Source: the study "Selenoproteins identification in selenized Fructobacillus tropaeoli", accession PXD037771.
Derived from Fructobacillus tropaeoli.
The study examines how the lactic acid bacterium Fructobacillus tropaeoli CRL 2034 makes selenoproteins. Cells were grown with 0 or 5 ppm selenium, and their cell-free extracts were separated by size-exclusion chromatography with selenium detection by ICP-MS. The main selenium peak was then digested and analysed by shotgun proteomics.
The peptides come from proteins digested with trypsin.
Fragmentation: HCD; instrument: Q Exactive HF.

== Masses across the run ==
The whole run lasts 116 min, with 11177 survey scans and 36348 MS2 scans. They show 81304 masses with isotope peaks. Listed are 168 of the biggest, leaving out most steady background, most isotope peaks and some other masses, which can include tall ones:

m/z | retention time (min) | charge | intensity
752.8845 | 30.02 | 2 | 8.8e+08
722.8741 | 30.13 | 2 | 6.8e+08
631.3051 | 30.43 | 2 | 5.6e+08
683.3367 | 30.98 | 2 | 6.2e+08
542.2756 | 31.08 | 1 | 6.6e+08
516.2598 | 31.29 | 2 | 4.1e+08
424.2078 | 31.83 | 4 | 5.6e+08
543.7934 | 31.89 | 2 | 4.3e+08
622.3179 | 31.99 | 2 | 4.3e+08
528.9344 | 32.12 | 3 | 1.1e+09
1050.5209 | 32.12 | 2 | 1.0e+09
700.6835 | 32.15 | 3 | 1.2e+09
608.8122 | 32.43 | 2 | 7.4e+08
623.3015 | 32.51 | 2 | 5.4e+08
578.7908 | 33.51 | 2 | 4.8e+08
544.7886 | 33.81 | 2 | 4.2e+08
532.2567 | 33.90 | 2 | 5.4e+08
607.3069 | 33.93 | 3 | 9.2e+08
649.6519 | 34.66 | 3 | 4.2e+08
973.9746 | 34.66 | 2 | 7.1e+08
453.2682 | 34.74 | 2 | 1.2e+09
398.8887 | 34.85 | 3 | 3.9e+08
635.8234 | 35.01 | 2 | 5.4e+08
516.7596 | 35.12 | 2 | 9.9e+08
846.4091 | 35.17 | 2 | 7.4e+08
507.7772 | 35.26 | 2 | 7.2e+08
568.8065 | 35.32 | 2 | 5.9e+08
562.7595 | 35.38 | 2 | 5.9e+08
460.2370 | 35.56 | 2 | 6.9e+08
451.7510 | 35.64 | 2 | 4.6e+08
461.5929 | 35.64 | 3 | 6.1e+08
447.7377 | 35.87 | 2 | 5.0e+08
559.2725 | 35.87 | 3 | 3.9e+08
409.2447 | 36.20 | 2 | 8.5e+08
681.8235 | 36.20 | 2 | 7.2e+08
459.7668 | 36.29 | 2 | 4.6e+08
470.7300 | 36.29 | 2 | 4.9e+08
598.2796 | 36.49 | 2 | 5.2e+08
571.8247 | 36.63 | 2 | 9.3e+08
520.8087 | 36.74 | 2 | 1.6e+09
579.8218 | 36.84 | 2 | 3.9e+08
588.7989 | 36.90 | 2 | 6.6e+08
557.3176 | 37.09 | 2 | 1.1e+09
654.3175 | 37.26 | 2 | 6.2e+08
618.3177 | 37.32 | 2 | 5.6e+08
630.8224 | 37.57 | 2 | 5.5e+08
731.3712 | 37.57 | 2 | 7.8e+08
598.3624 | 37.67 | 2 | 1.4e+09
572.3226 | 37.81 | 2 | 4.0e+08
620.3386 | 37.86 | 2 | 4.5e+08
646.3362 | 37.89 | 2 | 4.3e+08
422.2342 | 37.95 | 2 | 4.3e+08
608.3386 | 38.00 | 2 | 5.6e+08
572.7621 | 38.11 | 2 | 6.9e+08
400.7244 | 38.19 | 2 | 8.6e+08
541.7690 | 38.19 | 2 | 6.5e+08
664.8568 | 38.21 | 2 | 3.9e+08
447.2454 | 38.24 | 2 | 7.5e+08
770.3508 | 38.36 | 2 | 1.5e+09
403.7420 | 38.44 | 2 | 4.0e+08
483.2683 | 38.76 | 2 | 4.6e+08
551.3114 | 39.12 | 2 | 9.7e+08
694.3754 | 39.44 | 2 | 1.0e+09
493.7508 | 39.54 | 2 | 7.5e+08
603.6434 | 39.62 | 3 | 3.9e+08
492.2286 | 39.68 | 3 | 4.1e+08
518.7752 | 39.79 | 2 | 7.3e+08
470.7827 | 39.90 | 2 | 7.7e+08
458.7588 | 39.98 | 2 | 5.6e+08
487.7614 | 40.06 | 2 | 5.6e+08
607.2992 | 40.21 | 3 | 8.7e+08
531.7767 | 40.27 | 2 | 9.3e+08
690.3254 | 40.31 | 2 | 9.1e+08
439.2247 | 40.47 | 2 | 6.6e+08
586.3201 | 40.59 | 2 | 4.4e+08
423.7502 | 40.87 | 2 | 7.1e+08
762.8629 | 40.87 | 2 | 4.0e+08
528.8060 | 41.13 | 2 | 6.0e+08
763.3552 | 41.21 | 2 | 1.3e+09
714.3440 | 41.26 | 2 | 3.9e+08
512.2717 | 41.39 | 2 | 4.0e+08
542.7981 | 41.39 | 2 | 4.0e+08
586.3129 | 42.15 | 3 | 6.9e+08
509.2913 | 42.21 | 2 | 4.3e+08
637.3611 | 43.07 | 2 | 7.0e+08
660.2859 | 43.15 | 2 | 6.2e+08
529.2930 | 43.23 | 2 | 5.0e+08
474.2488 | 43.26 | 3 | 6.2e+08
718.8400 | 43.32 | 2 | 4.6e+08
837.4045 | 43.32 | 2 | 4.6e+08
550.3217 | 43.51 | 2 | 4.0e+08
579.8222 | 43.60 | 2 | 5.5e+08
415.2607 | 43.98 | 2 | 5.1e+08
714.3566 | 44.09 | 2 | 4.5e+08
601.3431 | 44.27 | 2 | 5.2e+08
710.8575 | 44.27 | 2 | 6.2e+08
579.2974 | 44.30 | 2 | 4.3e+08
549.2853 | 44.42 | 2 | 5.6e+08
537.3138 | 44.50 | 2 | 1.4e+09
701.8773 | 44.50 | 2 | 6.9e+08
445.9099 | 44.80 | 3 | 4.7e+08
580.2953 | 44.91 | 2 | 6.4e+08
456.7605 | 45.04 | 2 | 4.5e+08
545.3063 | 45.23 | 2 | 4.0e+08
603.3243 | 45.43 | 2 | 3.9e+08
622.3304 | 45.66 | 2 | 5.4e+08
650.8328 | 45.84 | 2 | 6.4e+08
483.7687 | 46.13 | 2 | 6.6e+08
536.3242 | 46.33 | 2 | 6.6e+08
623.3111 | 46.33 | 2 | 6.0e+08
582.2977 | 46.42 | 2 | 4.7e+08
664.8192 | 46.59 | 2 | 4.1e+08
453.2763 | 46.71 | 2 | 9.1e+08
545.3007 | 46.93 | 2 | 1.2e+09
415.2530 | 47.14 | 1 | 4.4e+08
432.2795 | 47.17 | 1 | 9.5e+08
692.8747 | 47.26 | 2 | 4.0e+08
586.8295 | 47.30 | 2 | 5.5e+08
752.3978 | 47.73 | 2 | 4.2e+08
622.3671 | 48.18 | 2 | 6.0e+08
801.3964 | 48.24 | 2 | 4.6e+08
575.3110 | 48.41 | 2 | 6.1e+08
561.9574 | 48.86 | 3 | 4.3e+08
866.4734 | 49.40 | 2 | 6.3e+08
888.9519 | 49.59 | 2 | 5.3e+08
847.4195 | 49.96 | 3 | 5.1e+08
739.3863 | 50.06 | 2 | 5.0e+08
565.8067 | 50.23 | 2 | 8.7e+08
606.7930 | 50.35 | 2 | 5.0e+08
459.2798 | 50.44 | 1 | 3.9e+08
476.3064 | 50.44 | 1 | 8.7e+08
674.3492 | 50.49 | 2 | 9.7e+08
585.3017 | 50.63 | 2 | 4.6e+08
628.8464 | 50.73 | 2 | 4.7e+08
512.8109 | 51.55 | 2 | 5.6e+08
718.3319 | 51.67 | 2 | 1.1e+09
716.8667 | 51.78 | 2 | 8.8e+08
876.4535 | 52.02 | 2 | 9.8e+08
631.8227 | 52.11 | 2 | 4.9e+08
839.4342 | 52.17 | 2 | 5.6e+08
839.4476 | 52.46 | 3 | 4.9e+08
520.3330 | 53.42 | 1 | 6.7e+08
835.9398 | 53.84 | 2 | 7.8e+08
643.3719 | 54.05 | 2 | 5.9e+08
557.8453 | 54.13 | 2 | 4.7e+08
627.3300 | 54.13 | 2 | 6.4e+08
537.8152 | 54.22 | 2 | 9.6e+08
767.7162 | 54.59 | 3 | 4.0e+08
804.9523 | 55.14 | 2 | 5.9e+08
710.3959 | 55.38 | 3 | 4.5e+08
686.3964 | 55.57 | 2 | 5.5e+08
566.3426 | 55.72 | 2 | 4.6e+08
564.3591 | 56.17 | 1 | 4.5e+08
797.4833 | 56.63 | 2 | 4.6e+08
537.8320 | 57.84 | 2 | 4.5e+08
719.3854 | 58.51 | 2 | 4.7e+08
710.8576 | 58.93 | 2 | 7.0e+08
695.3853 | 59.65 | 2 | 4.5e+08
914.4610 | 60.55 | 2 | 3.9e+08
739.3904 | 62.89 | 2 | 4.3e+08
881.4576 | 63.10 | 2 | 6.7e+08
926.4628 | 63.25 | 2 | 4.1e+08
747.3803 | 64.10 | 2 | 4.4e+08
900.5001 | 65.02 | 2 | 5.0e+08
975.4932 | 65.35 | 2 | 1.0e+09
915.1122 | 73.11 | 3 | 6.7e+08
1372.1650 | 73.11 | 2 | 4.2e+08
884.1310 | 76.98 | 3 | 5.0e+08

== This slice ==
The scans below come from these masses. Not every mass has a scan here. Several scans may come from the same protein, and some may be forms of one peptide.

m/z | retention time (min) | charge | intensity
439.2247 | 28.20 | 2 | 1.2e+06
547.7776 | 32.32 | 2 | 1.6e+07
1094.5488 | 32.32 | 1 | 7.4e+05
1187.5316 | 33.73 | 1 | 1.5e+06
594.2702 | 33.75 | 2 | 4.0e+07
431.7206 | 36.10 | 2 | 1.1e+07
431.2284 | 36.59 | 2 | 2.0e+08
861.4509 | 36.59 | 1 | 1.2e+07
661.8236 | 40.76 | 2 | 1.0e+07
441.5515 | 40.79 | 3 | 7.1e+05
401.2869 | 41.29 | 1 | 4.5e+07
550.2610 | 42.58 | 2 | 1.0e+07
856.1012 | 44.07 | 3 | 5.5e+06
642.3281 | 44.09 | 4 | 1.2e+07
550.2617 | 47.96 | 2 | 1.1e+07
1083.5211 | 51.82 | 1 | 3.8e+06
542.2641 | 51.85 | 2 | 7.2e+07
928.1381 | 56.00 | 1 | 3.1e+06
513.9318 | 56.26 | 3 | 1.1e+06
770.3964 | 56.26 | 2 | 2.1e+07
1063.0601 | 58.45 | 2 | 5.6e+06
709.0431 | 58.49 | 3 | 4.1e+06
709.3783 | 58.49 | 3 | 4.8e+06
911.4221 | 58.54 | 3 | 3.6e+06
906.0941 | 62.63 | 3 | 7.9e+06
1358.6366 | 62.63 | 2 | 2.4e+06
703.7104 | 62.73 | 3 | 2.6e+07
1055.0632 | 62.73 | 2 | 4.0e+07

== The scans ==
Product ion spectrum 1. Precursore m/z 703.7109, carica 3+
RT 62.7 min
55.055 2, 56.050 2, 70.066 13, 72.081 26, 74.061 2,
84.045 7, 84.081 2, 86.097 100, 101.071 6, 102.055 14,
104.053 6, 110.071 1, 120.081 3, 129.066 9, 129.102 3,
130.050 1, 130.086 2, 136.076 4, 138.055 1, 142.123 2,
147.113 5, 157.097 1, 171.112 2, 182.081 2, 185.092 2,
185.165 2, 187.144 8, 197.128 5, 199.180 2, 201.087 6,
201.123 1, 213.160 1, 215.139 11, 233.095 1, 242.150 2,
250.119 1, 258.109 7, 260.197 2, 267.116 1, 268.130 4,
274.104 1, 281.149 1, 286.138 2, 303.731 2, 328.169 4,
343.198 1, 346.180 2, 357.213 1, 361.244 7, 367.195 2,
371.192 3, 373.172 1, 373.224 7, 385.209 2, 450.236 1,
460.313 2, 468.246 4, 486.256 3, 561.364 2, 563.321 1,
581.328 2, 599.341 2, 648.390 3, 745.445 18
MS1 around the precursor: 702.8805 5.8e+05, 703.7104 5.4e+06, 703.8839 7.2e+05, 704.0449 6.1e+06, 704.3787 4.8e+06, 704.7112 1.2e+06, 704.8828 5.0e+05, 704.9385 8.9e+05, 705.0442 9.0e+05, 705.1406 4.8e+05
Identified fragments:
147.113 → y1+ +K
74.061 → y1++
260.197 → y2+ +L
361.244 → y3+ +T
460.313 → y4+ +V
561.364 → y5+ +T
648.390 → y6+ +S
745.445 → y7+ +P
373.224 → y7++
215.139 → b2+ +IT
346.180 → b3+ +M
129.102 → y1-H2O+
130.086 → y1-NH3+
197.128 → b2-H2O+
328.169 → b3-H2O+
187.144 → a2+
101.071 → GA-CO internal
129.066 → GA internal
157.097 → PS-CO internal
171.112 → LG internal
185.092 → PS internal
185.165 → VL-CO internal
201.087 → AE internal
201.123 → TV internal
213.160 → VL internal
233.095 → TM internal
242.150 → LGA internal
258.109 → GAE internal
268.130 → PST-H2O internal
274.104 → GSE internal
286.138 → PST internal
371.192 → LGAE internal
373.172 → GSEV internal
385.209 → PSTV internal
486.256 → PSTVT internal
599.341 → PSTVTL internal
70.066 → imm P
72.081 → imm V
84.045 → imm E-H2O
84.081 → imm K-NH3
86.097 → imm L/I
102.055 → imm E
104.053 → imm M
136.076 → imm Y
First choice: ITMYGSEVLGAELPSTVTLK (highly likely)
Protein: Elongation factor P (efp, A0A3F3H0B9)

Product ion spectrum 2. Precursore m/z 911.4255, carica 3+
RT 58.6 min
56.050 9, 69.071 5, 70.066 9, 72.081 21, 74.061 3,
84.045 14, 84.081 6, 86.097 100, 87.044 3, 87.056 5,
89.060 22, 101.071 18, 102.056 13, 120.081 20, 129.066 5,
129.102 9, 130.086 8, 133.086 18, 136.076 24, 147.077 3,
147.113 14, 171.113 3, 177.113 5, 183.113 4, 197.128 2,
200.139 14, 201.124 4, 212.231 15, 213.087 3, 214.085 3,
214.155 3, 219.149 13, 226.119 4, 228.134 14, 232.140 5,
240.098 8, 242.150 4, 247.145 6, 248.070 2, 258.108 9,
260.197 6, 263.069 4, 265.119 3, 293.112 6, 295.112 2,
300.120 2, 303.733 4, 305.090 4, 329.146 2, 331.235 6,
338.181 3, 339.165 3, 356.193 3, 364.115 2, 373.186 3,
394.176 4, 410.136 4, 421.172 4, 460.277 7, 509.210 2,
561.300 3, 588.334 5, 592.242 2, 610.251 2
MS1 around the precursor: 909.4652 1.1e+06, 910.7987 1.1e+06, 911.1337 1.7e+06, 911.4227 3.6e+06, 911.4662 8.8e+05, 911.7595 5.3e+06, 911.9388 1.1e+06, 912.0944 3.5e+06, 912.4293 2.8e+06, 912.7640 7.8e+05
Identified fragments:
147.113 → y1+ +K
74.061 → y1++
260.197 → y2+ +L
331.235 → y3+ +A
460.277 → y4+ +E
588.334 → y5+ +Q
247.145 → b2+ +VF
394.176 → b3+ +M[Oxidation]
509.210 → b4+ +D
610.251 → b5+ +T
129.102 → y1-H2O+
130.086 → y1-NH3+
592.242 → b5-H2O+
219.149 → a2+
183.113 → IS-H2O internal
200.139 → IN-CO internal
201.124 → IS internal
214.155 → QI-CO internal
228.134 → IN internal
240.098 → EQ-H2O internal
242.150 → QI internal
258.108 → EQ internal
263.069 → M[Oxidation]D internal
265.119 → TY internal
293.112 → YE internal
295.112 → FM[Oxidation] internal
329.146 → QEA internal
356.193 → QIN internal
364.115 → M[Oxidation]DT internal
410.136 → FM[Oxidation]D internal
421.172 → YEQ internal
72.081 → imm V
84.045 → imm E-H2O
84.081 → imm K-NH3
86.097 → imm L/I
87.056 → imm N
101.071 → imm Q
102.056 → imm E
120.081 → imm F
136.076 → imm Y
First choice: VFM[Oxidation]DTETYEQINISDDNLQEALK (highly likely)
Protein: Elongation factor P (efp, A0A3F3H0B9)

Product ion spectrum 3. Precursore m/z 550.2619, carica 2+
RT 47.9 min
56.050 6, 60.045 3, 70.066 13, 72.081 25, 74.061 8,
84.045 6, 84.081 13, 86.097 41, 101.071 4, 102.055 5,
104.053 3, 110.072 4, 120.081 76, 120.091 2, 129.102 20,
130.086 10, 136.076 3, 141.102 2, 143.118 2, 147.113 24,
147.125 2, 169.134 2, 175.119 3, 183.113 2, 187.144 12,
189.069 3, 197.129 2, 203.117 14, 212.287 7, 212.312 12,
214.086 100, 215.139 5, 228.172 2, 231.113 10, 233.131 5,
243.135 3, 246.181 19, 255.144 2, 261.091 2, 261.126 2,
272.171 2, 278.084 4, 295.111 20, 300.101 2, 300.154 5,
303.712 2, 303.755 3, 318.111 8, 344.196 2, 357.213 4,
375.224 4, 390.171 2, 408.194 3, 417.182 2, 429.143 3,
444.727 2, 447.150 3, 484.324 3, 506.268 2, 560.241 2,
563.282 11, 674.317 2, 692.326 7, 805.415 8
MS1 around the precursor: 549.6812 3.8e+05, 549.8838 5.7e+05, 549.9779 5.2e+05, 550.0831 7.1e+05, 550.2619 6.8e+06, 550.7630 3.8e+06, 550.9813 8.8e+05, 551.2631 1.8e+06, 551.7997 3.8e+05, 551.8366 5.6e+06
Identified fragments:
147.113 → y1+ +K
246.181 → y2+ +V
375.224 → y3+ +E
506.268 → y4+ +M
563.282 → y5+ +G
692.326 → y6+ +E
805.415 → y7+ +L
295.111 → b2+ +FM[Oxidation]
408.194 → b3+ +L
129.102 → y1-H2O+
130.086 → y1-NH3+
228.172 → y2-H2O+
357.213 → y3-H2O+
674.317 → y6-H2O+
231.113 → b2-CH4SO+
344.196 → b3-CH4SO+
189.069 → GM internal
215.139 → LE-CO internal
233.131 → M[Oxidation]L-CO internal
243.135 → LE internal
261.091 → ME internal
261.126 → M[Oxidation]L internal
300.101 → EGM-H2O internal
300.154 → LEG internal
318.111 → EGM internal
390.171 → M[Oxidation]LE internal
417.182 → GMEV internal
72.081 → imm V
84.045 → imm E-H2O
84.081 → imm K-NH3
86.097 → imm L/I
102.055 → imm E
104.053 → imm M
120.081 → imm F
First choice: FM[Oxidation]LEGMEVK (almost certain)
Protein: Elongation factor P (efp, A0A3F3H0B9)

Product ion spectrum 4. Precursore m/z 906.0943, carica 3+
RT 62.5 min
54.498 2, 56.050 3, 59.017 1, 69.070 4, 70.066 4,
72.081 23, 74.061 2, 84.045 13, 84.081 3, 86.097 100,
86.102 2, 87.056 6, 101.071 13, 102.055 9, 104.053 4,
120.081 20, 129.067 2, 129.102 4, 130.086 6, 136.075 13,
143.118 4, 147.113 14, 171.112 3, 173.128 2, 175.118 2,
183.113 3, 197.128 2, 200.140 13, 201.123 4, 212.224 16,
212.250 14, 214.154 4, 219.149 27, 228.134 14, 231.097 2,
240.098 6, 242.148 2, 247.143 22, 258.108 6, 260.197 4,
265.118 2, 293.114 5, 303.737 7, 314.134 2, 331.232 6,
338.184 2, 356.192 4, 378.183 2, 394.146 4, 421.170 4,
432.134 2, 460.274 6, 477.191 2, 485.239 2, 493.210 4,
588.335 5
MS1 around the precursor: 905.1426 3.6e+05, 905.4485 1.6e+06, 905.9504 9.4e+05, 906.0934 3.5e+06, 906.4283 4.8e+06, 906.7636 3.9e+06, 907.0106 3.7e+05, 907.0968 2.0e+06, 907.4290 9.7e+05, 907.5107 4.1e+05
Compared with scan 2, this peptide measures about 15.99 Da lighter. The peaks in common include scan 2's b2+, y1+, y1++, y2+, y3+, y4+ and y5+. Shifted by that mass: that scan's b3+ to 378.183, b4+ to 493.210.
Identified fragments:
147.113 → y1+ +K
74.061 → y1++
260.197 → y2+ +L
331.232 → y3+ +A
460.274 → y4+ +E
588.335 → y5+ +Q
247.143 → b2+ +VF
378.183 → b3+ +M
493.210 → b4+ +D
129.102 → y1-H2O+
130.086 → y1-NH3+
219.149 → a2+
173.128 → IS-CO internal
183.113 → IS-H2O internal
200.140 → IN-CO internal
201.123 → IS internal
214.154 → QI-CO internal
228.134 → IN internal
231.097 → TE internal
240.098 → EQ-H2O internal
242.148 → QI internal
258.108 → EQ internal
265.118 → TY internal
293.114 → YE internal
356.192 → QIN internal
421.170 → YEQ internal
432.134 → SDDN internal
72.081 → imm V
84.045 → imm E-H2O
84.081 → imm K-NH3
86.097 → imm L/I
87.056 → imm N
101.071 → imm Q
102.055 → imm E
104.053 → imm M
120.081 → imm F
136.075 → imm Y
First choice: VFMDTETYEQINISDDNLQEALK (highly likely)
Protein: Elongation factor P (efp, A0A3F3H0B9)

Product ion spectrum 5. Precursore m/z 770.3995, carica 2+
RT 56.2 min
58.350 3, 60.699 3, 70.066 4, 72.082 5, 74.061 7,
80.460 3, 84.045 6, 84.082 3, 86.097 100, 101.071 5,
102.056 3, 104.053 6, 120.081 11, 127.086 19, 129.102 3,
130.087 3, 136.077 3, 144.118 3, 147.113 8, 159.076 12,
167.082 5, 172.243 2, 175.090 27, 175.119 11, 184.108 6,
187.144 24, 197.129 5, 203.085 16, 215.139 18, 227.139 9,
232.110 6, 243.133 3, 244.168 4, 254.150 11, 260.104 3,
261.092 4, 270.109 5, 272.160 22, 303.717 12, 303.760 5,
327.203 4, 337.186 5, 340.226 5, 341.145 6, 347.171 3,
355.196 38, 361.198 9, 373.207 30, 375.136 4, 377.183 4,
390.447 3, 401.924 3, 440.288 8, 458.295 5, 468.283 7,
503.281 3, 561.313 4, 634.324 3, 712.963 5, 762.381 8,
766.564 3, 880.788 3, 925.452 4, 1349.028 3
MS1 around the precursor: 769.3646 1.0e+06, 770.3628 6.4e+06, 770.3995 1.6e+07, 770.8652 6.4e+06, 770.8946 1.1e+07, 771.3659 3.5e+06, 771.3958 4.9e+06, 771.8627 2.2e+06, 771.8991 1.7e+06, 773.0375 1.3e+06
Identified fragments:
175.119 → y1+ +R
361.198 → y2+ +W
561.313 → y4+ +SI
925.452 → y7+ +YSN
159.076 → b2+ +TG
272.160 → b3+ +L
373.207 → b4+ +T
254.150 → b3-H2O+
355.196 → b4-H2O+
468.283 → b5-H2O+
74.061 → a1+
244.168 → a3+
187.144 → LT-CO internal
197.129 → LT-H2O internal
215.139 → LT internal
243.133 → IE internal
84.045 → imm E-H2O
86.097 → imm L/I
102.056 → imm E
136.077 → imm Y
First choice: TGLTIEYSNSIWR (highly likely)
Protein: Elongation factor P (efp, A0A3F3H0B9)

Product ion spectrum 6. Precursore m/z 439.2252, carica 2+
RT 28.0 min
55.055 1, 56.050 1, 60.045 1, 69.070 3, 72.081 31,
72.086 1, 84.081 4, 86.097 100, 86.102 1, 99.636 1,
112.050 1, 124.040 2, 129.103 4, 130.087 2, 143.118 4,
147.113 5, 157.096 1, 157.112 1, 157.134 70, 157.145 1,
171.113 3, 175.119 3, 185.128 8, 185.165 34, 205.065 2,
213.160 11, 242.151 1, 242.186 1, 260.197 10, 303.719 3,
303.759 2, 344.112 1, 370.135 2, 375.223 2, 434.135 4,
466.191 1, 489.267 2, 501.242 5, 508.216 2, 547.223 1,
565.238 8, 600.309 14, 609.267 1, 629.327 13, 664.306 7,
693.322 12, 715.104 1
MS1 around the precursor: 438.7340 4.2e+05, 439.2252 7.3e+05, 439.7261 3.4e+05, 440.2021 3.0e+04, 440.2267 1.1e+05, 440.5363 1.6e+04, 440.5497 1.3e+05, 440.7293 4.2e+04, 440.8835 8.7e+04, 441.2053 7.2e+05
Identified fragments:
147.113 → y1+ +K
260.197 → y2+ +L
375.223 → y3+ +D
489.267 → y4+ +N
693.322 → y6+ +GM[Oxidation]
185.128 → b2+ +AI
242.151 → b3+ +G
129.103 → y1-H2O+
130.087 → y1-NH3+
242.186 → y2-H2O+
629.327 → y6-CH4SO+
157.134 → a2+
143.118 → IG-CO internal
171.113 → IG internal
205.065 → GM[Oxidation] internal
434.135 → GM[Oxidation]ND internal
84.081 → imm K-NH3
86.097 → imm L/I
First choice: AIGM[Oxidation]NDLK (almost certain)
Protein: Elongation factor P (efp, A0A3F3H0B9)

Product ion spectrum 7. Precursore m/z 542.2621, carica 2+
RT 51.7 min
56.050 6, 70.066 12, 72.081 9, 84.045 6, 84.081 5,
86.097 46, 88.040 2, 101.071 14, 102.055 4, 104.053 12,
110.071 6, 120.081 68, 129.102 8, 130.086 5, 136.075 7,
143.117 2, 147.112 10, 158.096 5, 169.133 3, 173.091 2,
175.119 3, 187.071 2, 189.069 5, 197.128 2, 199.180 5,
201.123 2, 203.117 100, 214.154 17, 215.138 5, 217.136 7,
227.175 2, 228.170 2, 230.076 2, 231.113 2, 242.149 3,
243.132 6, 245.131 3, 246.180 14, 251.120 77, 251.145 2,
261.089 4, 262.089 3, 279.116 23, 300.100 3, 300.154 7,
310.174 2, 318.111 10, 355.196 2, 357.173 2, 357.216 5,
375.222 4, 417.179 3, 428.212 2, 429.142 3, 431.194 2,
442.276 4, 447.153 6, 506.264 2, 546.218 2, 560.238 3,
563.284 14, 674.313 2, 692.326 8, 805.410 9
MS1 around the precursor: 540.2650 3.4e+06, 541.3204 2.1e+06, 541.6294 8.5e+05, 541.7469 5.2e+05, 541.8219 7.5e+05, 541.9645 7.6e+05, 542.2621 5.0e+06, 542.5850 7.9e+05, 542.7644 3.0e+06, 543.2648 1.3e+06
Relative to scan 3, this peptide measures about 16.00 Da lighter. Shared peaks include that scan's y1+, y2+, y3+, y4+, y5+, y6+ and y7+. Moved by the same mass: scan 3's b2+ to 279.116.
Identified fragments:
147.112 → y1+ +K
246.180 → y2+ +V
375.222 → y3+ +E
506.264 → y4+ +M
563.284 → y5+ +G
692.326 → y6+ +E
805.410 → y7+ +L
279.116 → b2+ +FM
129.102 → y1-H2O+
130.086 → y1-NH3+
228.170 → y2-H2O+
357.216 → y3-H2O+
674.313 → y6-H2O+
251.120 → a2+
187.071 → EG internal
189.069 → GM internal
215.138 → LE-CO internal
217.136 → ML-CO internal
243.132 → LE internal
245.131 → ML internal
261.089 → ME internal
300.100 → EGM-H2O internal
300.154 → LEG internal
318.111 → EGM internal
417.179 → GMEV internal
431.194 → MLEG internal
447.153 → EGME internal
72.081 → imm V
84.045 → imm E-H2O
84.081 → imm K-NH3
86.097 → imm L/I
102.055 → imm E
104.053 → imm M
120.081 → imm F
First choice: FMLEGMEVK (almost certain)
Protein: Elongation factor P (efp, A0A3F3H0B9)

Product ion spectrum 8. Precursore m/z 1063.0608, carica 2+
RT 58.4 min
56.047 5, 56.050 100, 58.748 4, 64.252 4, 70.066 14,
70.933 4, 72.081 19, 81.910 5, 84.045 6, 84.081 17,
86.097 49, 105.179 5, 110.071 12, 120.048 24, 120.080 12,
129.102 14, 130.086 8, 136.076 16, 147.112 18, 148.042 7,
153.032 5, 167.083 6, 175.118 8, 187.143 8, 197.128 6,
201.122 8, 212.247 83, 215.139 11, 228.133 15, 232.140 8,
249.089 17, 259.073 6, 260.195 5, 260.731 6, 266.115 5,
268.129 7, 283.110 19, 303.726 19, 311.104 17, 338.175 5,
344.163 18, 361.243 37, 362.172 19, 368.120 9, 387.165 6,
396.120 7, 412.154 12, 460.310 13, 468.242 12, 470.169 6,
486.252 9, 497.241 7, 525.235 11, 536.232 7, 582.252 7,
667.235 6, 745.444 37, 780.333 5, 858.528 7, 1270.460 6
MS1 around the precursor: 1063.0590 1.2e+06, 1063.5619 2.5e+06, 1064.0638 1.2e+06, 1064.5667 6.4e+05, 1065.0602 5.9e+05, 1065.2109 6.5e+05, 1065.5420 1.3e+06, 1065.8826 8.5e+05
Compared with scan 1, the neutral mass is about 16.00 Da heavier. Shared peaks include that scan's b2+, y1+, y2+, y3+, y4+ and y7+. Shifted by that mass: scan 1's b3+ to 362.172.
Identified fragments:
147.112 → y1+ +K
260.195 → y2+ +L
361.243 → y3+ +T
460.310 → y4+ +V
745.444 → y7+ +PST
858.528 → y8+ +L
215.139 → b2+ +IT
362.172 → b3+ +M[Oxidation]
525.235 → b4+ +Y
582.252 → b5+ +G
129.102 → y1-H2O+
130.086 → y1-NH3+
197.128 → b2-H2O+
344.163 → b3-H2O+
187.143 → a2+
497.241 → a4+
412.154 → TM[Oxidation]Y internal
486.252 → PSTVT internal
70.066 → imm P
72.081 → imm V
84.045 → imm E-H2O
84.081 → imm K-NH3
86.097 → imm L/I
136.076 → imm Y
First choice: ITM[Oxidation]YGSEVLGAELPSTVTLK (almost certain)
Protein: Elongation factor P (efp, A0A3F3H0B9)

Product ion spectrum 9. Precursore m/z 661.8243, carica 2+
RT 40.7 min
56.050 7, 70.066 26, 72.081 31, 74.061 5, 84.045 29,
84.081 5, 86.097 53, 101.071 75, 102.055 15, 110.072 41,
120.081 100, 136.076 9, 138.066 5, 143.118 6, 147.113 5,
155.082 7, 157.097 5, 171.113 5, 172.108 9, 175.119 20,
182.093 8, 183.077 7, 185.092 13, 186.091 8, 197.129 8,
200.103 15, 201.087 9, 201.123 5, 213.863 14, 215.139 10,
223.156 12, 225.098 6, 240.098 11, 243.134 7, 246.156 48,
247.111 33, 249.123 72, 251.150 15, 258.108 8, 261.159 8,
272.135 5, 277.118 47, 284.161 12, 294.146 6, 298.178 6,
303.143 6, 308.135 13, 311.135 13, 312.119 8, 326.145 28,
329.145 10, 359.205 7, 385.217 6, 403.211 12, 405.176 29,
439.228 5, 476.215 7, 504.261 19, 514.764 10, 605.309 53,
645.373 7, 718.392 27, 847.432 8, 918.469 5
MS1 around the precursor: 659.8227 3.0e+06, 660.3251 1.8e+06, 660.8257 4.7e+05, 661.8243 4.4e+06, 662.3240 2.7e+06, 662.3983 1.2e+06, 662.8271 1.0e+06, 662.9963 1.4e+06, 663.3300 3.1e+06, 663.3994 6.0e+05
Identified fragments:
247.111 → y2+ +PM
403.211 → y3+ +R
504.261 → y4+ +T
605.309 → y5+ +T
718.392 → y6+ +I
847.432 → y7+ +E
918.469 → y8+ +A
277.118 → b2+ +FE
405.176 → b3+ +Q
476.215 → b4+ +A
514.764 → y9-H2O++
249.123 → a2+
172.108 → QA-CO internal
183.077 → AE-H2O internal
197.129 → IT-H2O internal
200.103 → QA internal
201.087 → AE internal
215.139 → IT internal
240.098 → EQ-H2O internal
243.134 → EI internal
258.108 → EQ internal
311.135 → EQA-H2O internal
329.145 → EQA internal
359.205 → TTR internal
70.066 → imm P
74.061 → imm T
84.045 → imm E-H2O
86.097 → imm L/I
101.071 → imm Q
102.055 → imm E
120.081 → imm F
First choice: FEQAEITTRPM (almost certain)
Protein: Elongation factor P (efp, A0A3F3H0B9)

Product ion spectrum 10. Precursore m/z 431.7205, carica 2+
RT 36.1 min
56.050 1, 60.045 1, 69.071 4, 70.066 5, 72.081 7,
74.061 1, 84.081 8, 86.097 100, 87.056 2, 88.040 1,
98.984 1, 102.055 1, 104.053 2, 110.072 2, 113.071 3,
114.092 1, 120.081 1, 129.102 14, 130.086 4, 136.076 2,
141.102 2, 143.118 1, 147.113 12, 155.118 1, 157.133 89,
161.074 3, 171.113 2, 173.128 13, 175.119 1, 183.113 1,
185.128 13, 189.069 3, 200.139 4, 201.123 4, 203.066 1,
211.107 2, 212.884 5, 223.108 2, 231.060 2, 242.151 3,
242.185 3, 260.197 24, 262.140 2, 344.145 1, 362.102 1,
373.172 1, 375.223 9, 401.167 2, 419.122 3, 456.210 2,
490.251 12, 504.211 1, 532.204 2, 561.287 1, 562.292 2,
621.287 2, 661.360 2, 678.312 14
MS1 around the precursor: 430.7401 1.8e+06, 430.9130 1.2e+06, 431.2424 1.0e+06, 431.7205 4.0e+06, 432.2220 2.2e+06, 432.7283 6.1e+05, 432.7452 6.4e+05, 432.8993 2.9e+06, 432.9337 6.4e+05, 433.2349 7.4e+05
Relative to scan 6, the neutral mass is about 15.01 Da lighter. Shared peaks include that scan's b2+, b3+, y1+, y2+ and y3+. Shifted by that mass: scan 6's y6+ to 678.312.
Identified fragments:
147.113 → y1+ +K
260.197 → y2+ +L
375.223 → y3+ +D
490.251 → y4+ +N[Deamidated]
621.287 → y5+ +M
678.312 → y6+ +G
185.128 → b2+ +AI
242.151 → b3+ +G
129.102 → y1-H2O+
130.086 → y1-NH3+
242.185 → y2-H2O+
157.133 → a2+
143.118 → IG-CO internal
161.074 → GM-CO internal
171.113 → IG internal
189.069 → GM internal
203.066 → N[Deamidated]D-CO internal
231.060 → N[Deamidated]D internal
344.145 → N[Deamidated]DL internal
362.102 → MN[Deamidated]D internal
419.122 → GMN[Deamidated]D internal
84.081 → imm K-NH3
86.097 → imm L/I
88.040 → imm D
104.053 → imm M
First choice: AIGMN[Deamidated]DLK (almost certain)
Protein: Elongation factor P (efp, A0A3F3H0B9)

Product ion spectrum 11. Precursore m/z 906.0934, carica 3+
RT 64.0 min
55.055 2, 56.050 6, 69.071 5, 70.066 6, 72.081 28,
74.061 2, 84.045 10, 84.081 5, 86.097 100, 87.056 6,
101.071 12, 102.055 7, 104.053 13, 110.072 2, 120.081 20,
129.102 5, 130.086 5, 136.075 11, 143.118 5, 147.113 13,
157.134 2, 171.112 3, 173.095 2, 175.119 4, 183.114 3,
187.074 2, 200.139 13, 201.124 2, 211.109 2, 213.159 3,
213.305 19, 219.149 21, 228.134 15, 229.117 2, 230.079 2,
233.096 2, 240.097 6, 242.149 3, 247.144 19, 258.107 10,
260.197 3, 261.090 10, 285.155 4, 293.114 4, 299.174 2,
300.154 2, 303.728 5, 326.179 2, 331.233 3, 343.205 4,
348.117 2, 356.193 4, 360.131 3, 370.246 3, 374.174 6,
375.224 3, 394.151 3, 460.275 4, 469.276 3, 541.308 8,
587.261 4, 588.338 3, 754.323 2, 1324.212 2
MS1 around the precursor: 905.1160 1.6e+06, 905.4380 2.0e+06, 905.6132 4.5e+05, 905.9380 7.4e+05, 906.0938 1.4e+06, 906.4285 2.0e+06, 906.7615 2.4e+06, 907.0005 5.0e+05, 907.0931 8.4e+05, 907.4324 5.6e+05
The same precursor as scan 4, but 2 min later. Recurring here: scan 4's b2+, y1+, y1++, y2+, y3+, y4+ and y5+.
Identified fragments:
147.113 → y1+ +K
74.061 → y1++
260.197 → y2+ +L
331.233 → y3+ +A
460.275 → y4+ +E
588.338 → y5+ +Q
247.144 → b2+ +VF
129.102 → y1-H2O+
130.086 → y1-NH3+
219.149 → a2+
183.114 → IS-H2O internal
200.139 → IN-CO internal
201.124 → IS internal
228.134 → IN internal
230.079 → DN internal
240.097 → EQ-H2O internal
242.149 → QI internal
258.107 → EQ internal
293.114 → YE internal
356.193 → QIN internal
469.276 → QINI internal
72.081 → imm V
84.045 → imm E-H2O
84.081 → imm K-NH3
86.097 → imm L/I
87.056 → imm N
101.071 → imm Q
102.055 → imm E
104.053 → imm M
120.081 → imm F
136.075 → imm Y
First choice: VFMDTETYEQINISDDNLQEALK (highly likely)
Protein: Elongation factor P (efp, A0A3F3H0B9)

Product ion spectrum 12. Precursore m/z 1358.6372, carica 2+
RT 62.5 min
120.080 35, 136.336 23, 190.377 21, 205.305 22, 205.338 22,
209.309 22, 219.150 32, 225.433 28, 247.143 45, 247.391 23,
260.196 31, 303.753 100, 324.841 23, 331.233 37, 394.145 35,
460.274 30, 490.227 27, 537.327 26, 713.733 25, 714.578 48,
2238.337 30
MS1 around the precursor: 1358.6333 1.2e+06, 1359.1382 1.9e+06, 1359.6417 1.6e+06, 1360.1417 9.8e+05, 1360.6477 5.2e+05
The same neutral mass as scan 4, in a different charge state and at about the same time. Shared peaks include that scan's b2+, y2+, y3+ and y4+.
Identified fragments:
260.196 → y2+ +LK
331.233 → y3+ +A
460.274 → y4+ +E
247.143 → b2+ +VF
219.150 → a2+
394.145 → FMD internal
120.080 → imm F
First choice: VFMDTETYEQINISDDNLQEALK (about even)
Protein: Elongation factor P (efp, A0A3F3H0B9), if the peptide is right

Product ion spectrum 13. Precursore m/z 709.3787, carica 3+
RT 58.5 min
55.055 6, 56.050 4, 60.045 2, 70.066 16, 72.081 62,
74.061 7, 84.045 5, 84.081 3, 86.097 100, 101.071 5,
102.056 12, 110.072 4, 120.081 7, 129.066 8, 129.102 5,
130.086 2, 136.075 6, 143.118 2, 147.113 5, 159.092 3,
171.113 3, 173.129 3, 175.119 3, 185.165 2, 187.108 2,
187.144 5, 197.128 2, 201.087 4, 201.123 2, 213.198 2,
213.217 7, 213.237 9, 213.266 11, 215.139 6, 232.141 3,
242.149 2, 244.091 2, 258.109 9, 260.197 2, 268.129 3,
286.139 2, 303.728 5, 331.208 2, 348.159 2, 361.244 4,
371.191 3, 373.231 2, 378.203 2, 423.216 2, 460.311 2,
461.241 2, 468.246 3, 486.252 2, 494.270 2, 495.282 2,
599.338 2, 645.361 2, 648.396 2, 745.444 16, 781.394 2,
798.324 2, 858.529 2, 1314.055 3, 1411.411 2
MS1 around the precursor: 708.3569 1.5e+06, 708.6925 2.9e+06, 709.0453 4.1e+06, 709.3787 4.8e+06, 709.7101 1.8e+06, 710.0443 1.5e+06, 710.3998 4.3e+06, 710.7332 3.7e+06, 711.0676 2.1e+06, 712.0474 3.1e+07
Identified fragments:
147.113 → y1+ +K
74.061 → y1++
260.197 → y2+ +L
361.244 → y3+ +T
460.311 → y4+ +V
648.396 → y6+ +ST
745.444 → y7+ +P
858.529 → y8+ +L
215.139 → b2+ +IT
129.102 → y1-H2O+
130.086 → y1-NH3+
197.128 → b2-H2O+
461.241 → b4-CH4SO+
187.144 → a2+
101.071 → GA-CO internal
129.066 → GA internal
143.118 → LG-CO internal
171.113 → LG internal
173.129 → TV-CO internal
201.087 → AE internal
201.123 → TV internal
242.149 → LGA internal
258.109 → GAE internal
268.129 → PST-H2O internal
286.139 → PST internal
371.191 → LGAE internal
486.252 → PSTVT internal
599.338 → PSTVTL internal
60.045 → imm S
70.066 → imm P
72.081 → imm V
84.045 → imm E-H2O
84.081 → imm K-NH3
86.097 → imm L/I
102.056 → imm E
136.075 → imm Y
First choice: ITM[Oxidation]YGSEVLGAELPSTVTLK with an M+1 precursor (highly likely)
Protein: Elongation factor P (efp, A0A3F3H0B9)

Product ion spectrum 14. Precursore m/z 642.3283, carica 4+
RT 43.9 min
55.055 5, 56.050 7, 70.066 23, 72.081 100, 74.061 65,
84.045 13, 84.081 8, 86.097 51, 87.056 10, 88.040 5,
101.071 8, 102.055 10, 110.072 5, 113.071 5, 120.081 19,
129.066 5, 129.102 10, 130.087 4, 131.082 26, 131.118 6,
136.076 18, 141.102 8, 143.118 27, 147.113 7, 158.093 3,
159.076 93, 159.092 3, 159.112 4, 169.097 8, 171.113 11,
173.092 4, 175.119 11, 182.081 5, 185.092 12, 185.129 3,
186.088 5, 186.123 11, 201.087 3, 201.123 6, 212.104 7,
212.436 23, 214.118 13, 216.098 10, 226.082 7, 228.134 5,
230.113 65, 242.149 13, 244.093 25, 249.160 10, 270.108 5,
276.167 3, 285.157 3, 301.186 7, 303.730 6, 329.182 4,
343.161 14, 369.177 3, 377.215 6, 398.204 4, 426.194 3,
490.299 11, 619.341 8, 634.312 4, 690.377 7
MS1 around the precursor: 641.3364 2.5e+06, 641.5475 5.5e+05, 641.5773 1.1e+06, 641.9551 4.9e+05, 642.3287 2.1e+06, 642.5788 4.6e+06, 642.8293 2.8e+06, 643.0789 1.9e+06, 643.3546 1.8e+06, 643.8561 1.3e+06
Identified fragments:
175.119 → y1+ +R
276.167 → y2+ +T
377.215 → y3+ +T
490.299 → y4+ +I
619.341 → y5+ +E
690.377 → y6+ +A
159.076 → b2+ +TG
230.113 → b3+ +A
329.182 → b4+ +V
158.093 → y1-NH3+
212.104 → b3-H2O+
426.194 → b5-NH3+
74.061 → a1+
131.082 → a2+
301.186 → a4+
129.066 → GA internal
143.118 → AV-CO internal
171.113 → AV internal
173.092 → AE-CO internal
186.123 → VN-CO internal
201.087 → AE internal
201.123 → VT internal
214.118 → VN internal
216.098 → NE-CO internal
226.082 → NE-H2O internal
228.134 → GAV internal
244.093 → NE internal
270.108 → PGD internal
285.157 → AVN internal
343.161 → VNE internal
398.204 → PGDK internal
70.066 → imm P
72.081 → imm V
84.045 → imm E-H2O
84.081 → imm K-NH3
86.097 → imm L/I
87.056 → imm N
88.040 → imm D
101.071 → imm Q
102.055 → imm E
120.081 → imm F
First choice: TGAVNEVTFRPGDKFEQAEITTR (highly likely)
Protein: Elongation factor P (efp, A0A3F3H0B9)

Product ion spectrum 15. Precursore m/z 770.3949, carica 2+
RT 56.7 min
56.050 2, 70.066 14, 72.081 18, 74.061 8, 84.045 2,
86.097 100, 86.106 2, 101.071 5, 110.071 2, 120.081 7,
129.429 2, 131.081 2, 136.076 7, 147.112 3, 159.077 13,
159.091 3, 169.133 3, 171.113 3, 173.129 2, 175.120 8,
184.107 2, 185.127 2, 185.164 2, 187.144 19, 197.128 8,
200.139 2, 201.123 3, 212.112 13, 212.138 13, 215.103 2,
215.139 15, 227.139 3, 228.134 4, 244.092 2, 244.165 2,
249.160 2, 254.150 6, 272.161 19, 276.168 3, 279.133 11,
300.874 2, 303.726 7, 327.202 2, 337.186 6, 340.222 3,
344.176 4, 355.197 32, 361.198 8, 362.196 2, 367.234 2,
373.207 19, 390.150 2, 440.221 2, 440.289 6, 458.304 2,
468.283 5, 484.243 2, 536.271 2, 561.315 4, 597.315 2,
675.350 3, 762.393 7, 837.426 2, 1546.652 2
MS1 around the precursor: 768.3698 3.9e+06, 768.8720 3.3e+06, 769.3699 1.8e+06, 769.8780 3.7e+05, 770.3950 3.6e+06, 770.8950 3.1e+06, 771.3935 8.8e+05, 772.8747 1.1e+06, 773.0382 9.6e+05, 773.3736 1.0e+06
The same precursor as scan 5 and at about the same time. Recurring here: that scan's b2+, b3+, b4+, y1+, y2+ and y4+.
Identified fragments:
175.120 → y1+ +R
361.198 → y2+ +W
561.315 → y4+ +SI
675.350 → y5+ +N
762.393 → y6+ +S
159.077 → b2+ +TG
272.161 → b3+ +L
373.207 → b4+ +T
344.176 → y2-NH3+
254.150 → b3-H2O+
355.197 → b4-H2O+
468.283 → b5-H2O+
74.061 → a1+
131.081 → a2+
244.165 → a3+
171.113 → GL internal
173.129 → SI-CO internal
187.144 → LT-CO internal
197.128 → LT-H2O internal
201.123 → SI internal
215.139 → LT internal
84.045 → imm E-H2O
86.097 → imm L/I
136.076 → imm Y
159.091 → imm W
First choice: TGLTIEYSNSIWR (almost certain)
Protein: Elongation factor P (efp, A0A3F3H0B9)

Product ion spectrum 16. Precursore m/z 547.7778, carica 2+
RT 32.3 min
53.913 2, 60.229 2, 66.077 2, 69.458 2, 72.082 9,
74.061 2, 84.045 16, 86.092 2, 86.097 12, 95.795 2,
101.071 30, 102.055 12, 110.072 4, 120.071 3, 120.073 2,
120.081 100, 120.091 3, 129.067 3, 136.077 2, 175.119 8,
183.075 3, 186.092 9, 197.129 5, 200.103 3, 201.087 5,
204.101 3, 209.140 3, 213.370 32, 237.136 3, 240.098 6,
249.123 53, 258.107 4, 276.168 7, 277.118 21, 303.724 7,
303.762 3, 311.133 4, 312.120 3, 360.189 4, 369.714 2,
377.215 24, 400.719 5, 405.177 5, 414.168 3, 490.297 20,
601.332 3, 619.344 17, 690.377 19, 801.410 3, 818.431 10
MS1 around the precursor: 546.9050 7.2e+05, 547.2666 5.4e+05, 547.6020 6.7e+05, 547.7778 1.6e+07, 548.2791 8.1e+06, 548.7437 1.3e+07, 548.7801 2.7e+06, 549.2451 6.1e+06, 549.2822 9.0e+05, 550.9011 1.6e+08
Relative to scan 9, the neutral mass is about 228.09 Da lighter. The peaks in common include scan 9's b2+ and b3+. Moved by the same mass: scan 9's y3+ to 175.119 (y1+ here), y4+ to 276.168 (y2+ here), y5+ to 377.215 (y3+ here), y6+ to 490.297 (y4+ here), y7+ to 619.344 (y5+ here).
Identified fragments:
175.119 → y1+ +R
276.168 → y2+ +T
377.215 → y3+ +T
490.297 → y4+ +I
619.344 → y5+ +E
690.377 → y6+ +A
818.431 → y7+ +Q
277.118 → b2+ +FE
405.177 → b3+ +Q
360.189 → y3-NH3+
237.136 → y4-NH3++
601.332 → y5-H2O+
801.410 → y7-NH3+
400.719 → y7-H2O++
249.123 → a2+
183.075 → AE-H2O internal
200.103 → QA internal
201.087 → AE internal
240.098 → EQ-H2O internal
258.107 → EQ internal
74.061 → imm T
84.045 → imm E-H2O
86.097 → imm L/I
101.071 → imm Q
102.055 → imm E
120.081 → imm F
First choice: FEQAEITTR (almost certain)
Protein: Elongation factor P (efp, A0A3F3H0B9)

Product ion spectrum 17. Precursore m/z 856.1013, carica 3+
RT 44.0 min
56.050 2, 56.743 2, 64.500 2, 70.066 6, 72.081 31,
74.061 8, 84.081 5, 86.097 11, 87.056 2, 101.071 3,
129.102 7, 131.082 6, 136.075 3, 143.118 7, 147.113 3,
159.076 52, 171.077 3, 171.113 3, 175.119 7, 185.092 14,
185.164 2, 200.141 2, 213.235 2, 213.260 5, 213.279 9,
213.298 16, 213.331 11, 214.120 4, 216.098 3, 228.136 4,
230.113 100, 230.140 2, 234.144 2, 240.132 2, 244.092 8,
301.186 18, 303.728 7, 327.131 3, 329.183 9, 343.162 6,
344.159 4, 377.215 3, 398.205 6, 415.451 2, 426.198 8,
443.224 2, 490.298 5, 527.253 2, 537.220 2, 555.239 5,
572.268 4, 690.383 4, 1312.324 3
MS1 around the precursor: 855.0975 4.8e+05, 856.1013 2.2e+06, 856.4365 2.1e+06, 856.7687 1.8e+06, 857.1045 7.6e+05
Same neutral mass as scan 14, at another charge and at about the same time. The peaks in common include that scan's b2+, b3+, b4+, y1+, y3+, y4+ and y6+.
Identified fragments:
175.119 → y1+ +R
377.215 → y3+ +TT
490.298 → y4+ +I
690.383 → y6+ +AE
159.076 → b2+ +TG
230.113 → b3+ +A
329.183 → b4+ +V
443.224 → b5+ +N
572.268 → b6+ +E
426.198 → b5-NH3+
555.239 → b6-NH3+
74.061 → a1+
131.082 → a2+
301.186 → a4+
143.118 → AV-CO internal
171.113 → AV internal
214.120 → VN internal
216.098 → NE-CO internal
228.136 → GAV internal
244.092 → NE internal
343.162 → VNE internal
398.205 → PGDK internal
70.066 → imm P
72.081 → imm V
84.081 → imm K-NH3
86.097 → imm L/I
87.056 → imm N
101.071 → imm Q
First choice: TGAVNEVTFRPGDKFEQAEITTR (highly likely)
Protein: Elongation factor P (efp, A0A3F3H0B9)

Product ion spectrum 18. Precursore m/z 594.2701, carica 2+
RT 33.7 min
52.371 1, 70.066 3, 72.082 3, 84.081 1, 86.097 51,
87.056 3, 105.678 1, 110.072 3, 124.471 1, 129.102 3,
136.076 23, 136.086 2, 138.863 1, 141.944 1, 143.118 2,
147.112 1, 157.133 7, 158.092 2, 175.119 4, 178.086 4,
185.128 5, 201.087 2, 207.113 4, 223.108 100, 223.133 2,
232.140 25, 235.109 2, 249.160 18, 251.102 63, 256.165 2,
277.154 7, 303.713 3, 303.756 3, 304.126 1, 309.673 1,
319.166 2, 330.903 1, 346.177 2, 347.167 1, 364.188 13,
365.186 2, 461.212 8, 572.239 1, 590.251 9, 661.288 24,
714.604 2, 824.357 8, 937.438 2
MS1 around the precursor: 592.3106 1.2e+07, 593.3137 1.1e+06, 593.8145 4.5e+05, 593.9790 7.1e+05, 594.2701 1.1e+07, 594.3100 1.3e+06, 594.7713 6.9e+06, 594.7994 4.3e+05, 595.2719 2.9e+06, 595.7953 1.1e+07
Identified fragments:
175.119 → y1+ +R
232.140 → y2+ +G
347.167 → y3+ +D
461.212 → y4+ +N
590.251 → y5+ +E
661.288 → y6+ +A
824.357 → y7+ +Y
937.438 → y8+ +L
251.102 → b2+ +SY
364.188 → b3+ +L
158.092 → y1-NH3+
572.239 → y5-H2O+
346.177 → b3-H2O+
223.108 → a2+
201.087 → AE internal
207.113 → YA-CO internal
235.109 → YA internal
249.160 → YL-CO internal
277.154 → YL internal
86.097 → imm L/I
87.056 → imm N
136.076 → imm Y
First choice: SYLYAENDGR (almost certain)
Protein: Elongation factor P (efp, A0A3F3H0B9)

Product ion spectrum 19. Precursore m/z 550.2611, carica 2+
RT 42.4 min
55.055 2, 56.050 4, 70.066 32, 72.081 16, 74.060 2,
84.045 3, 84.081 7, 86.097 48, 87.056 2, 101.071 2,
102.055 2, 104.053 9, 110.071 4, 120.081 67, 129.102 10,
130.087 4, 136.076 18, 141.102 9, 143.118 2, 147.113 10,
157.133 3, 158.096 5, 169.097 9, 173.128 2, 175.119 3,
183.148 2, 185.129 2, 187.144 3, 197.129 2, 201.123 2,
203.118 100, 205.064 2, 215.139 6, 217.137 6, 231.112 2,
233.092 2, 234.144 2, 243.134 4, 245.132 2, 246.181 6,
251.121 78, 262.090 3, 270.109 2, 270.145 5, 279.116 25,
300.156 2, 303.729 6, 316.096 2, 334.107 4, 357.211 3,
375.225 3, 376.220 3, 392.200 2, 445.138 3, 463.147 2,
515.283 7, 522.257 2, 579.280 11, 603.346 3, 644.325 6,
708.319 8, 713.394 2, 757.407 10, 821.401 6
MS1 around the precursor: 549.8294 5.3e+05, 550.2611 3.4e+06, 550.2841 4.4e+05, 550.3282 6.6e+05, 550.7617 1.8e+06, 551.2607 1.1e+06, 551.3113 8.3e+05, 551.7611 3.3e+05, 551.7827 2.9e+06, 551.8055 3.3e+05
The same precursor as scan 3, but 5 min earlier. A modification may sit on another residue here, which would move the fragments between the two sites. Shared peaks include scan 3's y1+, y2+ and y3+.
Identified fragments:
147.113 → y1+ +K
246.181 → y2+ +V
375.225 → y3+ +E
522.257 → y4+ +M[Oxidation]
579.280 → y5+ +G
708.319 → y6+ +E
821.401 → y7+ +L
279.116 → b2+ +FM
392.200 → b3+ +L
129.102 → y1-H2O+
130.087 → y1-NH3+
357.211 → y3-H2O+
515.283 → y5-CH4SO+
644.325 → y6-CH4SO+
757.407 → y7-CH4SO+
251.121 → a2+
205.064 → GM[Oxidation] internal
215.139 → LE-CO internal
217.137 → ML-CO internal
243.134 → LE internal
245.132 → ML internal
300.156 → LEG internal
316.096 → EGM[Oxidation]-H2O internal
334.107 → EGM[Oxidation] internal
463.147 → EGM[Oxidation]E internal
72.081 → imm V
84.045 → imm E-H2O
84.081 → imm K-NH3
86.097 → imm L/I
102.055 → imm E
104.053 → imm M
120.081 → imm F
First choice: FMLEGM[Oxidation]EVK (almost certain)
Protein: Elongation factor P (efp, A0A3F3H0B9)

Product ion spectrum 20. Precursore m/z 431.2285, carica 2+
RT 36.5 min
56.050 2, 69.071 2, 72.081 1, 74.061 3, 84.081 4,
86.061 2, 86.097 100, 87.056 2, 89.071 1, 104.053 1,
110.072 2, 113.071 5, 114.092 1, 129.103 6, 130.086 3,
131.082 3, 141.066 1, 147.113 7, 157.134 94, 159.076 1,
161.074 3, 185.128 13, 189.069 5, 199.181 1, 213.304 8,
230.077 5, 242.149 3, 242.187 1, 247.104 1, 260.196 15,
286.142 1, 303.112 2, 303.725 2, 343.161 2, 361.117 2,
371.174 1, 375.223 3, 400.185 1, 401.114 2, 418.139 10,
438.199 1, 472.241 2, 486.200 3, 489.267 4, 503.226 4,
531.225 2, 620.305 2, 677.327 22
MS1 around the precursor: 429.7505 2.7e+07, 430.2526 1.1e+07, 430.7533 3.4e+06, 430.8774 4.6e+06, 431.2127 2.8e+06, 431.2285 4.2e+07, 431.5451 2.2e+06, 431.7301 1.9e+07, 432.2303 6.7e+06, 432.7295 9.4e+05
Compared with scan 10, the neutral mass is about 0.98 Da lighter. The peaks in common include that scan's b2+, b3+, y1+, y2+ and y3+. Moved by the same mass: scan 10's y4+ to 489.267, y5+ to 620.305, y6+ to 677.327.
Identified fragments:
147.113 → y1+ +K
260.196 → y2+ +L
375.223 → y3+ +D
489.267 → y4+ +N
620.305 → y5+ +M
677.327 → y6+ +G
185.128 → b2+ +AI
242.149 → b3+ +G
129.103 → y1-H2O+
130.086 → y1-NH3+
242.187 → y2-H2O+
472.241 → y4-NH3+
157.134 → a2+
161.074 → GM-CO internal
189.069 → GM internal
230.077 → ND internal
303.112 → GMN internal
343.161 → NDL internal
361.117 → MND internal
418.139 → GMND internal
84.081 → imm K-NH3
86.097 → imm L/I
87.056 → imm N
104.053 → imm M
First choice: AIGMNDLK (almost certain)
Protein: Elongation factor P (efp, A0A3F3H0B9)

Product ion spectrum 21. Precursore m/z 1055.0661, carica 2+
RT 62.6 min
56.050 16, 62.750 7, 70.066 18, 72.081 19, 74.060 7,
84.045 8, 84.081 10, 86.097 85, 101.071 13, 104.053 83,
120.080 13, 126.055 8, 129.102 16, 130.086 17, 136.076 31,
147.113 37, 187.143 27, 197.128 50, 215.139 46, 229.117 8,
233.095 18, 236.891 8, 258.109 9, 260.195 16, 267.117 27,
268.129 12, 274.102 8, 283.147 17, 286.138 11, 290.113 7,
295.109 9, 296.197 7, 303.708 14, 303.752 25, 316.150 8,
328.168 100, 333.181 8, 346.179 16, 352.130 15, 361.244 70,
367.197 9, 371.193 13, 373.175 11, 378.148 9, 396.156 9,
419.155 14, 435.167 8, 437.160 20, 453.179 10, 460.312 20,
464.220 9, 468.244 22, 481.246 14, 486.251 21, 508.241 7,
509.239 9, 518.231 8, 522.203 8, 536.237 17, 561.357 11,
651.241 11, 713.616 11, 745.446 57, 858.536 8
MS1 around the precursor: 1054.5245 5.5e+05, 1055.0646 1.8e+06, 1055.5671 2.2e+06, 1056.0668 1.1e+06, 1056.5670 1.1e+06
Same neutral mass as scan 1, at another charge and at about the same time. The peaks in common include scan 1's b2+, b3+, y1+, y2+, y3+, y4+, y5+ and y7+.
Identified fragments:
147.113 → y1+ +K
260.195 → y2+ +L
361.244 → y3+ +T
460.312 → y4+ +V
561.357 → y5+ +T
745.446 → y7+ +PS
858.536 → y8+ +L
215.139 → b2+ +IT
346.179 → b3+ +M
509.239 → b4+ +Y
129.102 → y1-H2O+
130.086 → y1-NH3+
197.128 → b2-H2O+
328.168 → b3-H2O+
187.143 → a2+
481.246 → a4+
229.117 → EV internal
233.095 → TM internal
258.109 → GAE internal
267.117 → MY-CO internal
268.129 → PST-H2O internal
274.102 → GSE internal
286.138 → PST internal
295.109 → MY internal
316.150 → SEV internal
352.130 → MYG internal
371.193 → LGAE internal
378.148 → TMY-H2O internal
396.156 → TMY internal
453.179 → TMYG internal
70.066 → imm P
72.081 → imm V
74.060 → imm T
84.045 → imm E-H2O
84.081 → imm K-NH3
86.097 → imm L/I
104.053 → imm M
136.076 → imm Y
First choice: ITMYGSEVLGAELPSTVTLK (almost certain)
Protein: Elongation factor P (efp, A0A3F3H0B9)

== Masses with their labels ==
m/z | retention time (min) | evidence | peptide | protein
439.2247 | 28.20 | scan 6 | AIGM[Oxidation]NDLK | efp
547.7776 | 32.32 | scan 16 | FEQAEITTR | efp
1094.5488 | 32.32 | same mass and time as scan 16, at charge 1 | FEQAEITTR | efp
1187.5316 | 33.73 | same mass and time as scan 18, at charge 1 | SYLYAENDGR | efp
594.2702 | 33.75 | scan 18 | SYLYAENDGR | efp
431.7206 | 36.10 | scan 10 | AIGMN[Deamidated]DLK | efp
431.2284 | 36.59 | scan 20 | AIGMNDLK | efp
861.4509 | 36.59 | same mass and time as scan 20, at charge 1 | AIGMNDLK | efp
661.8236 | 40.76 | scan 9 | FEQAEITTRPM | efp
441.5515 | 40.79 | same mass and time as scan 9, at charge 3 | FEQAEITTRPM | efp
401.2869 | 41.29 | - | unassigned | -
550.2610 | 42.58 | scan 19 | FMLEGM[Oxidation]EVK | efp
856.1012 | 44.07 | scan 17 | TGAVNEVTFRPGDKFEQAEITTR | efp
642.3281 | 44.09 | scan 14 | TGAVNEVTFRPGDKFEQAEITTR | efp
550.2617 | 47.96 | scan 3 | FM[Oxidation]LEGMEVK | efp
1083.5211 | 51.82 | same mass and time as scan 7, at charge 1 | FMLEGMEVK | efp
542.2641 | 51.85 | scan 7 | FMLEGMEVK | efp
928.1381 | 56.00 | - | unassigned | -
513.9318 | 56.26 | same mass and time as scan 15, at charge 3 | TGLTIEYSNSIWR | efp
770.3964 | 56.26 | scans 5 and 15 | TGLTIEYSNSIWR | efp
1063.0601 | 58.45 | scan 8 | ITM[Oxidation]YGSEVLGAELPSTVTLK | efp
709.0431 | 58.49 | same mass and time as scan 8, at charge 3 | ITM[Oxidation]YGSEVLGAELPSTVTLK | efp
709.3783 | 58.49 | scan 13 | ITM[Oxidation]YGSEVLGAELPSTVTLK with an M+1 precursor | efp
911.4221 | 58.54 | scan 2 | VFM[Oxidation]DTETYEQINISDDNLQEALK | efp
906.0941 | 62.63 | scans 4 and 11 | VFMDTETYEQINISDDNLQEALK | efp
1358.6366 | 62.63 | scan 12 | VFMDTETYEQINISDDNLQEALK (uncertain) | efp, if the peptide is right
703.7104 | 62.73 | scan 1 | ITMYGSEVLGAELPSTVTLK | efp
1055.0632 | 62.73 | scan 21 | ITMYGSEVLGAELPSTVTLK | efp

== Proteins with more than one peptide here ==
- Scans 1, 2, 3, 4, 5, 6, 7, 8, 9, 10, 11, 13, 14, 15, 16, 17, 18, 19, 20 and 21: 9 peptides of Elongation factor P (efp, A0A3F3H0B9). These scans cover residues 2-22 and 47-133 of its 186 residues. Scan 12 may belong here too.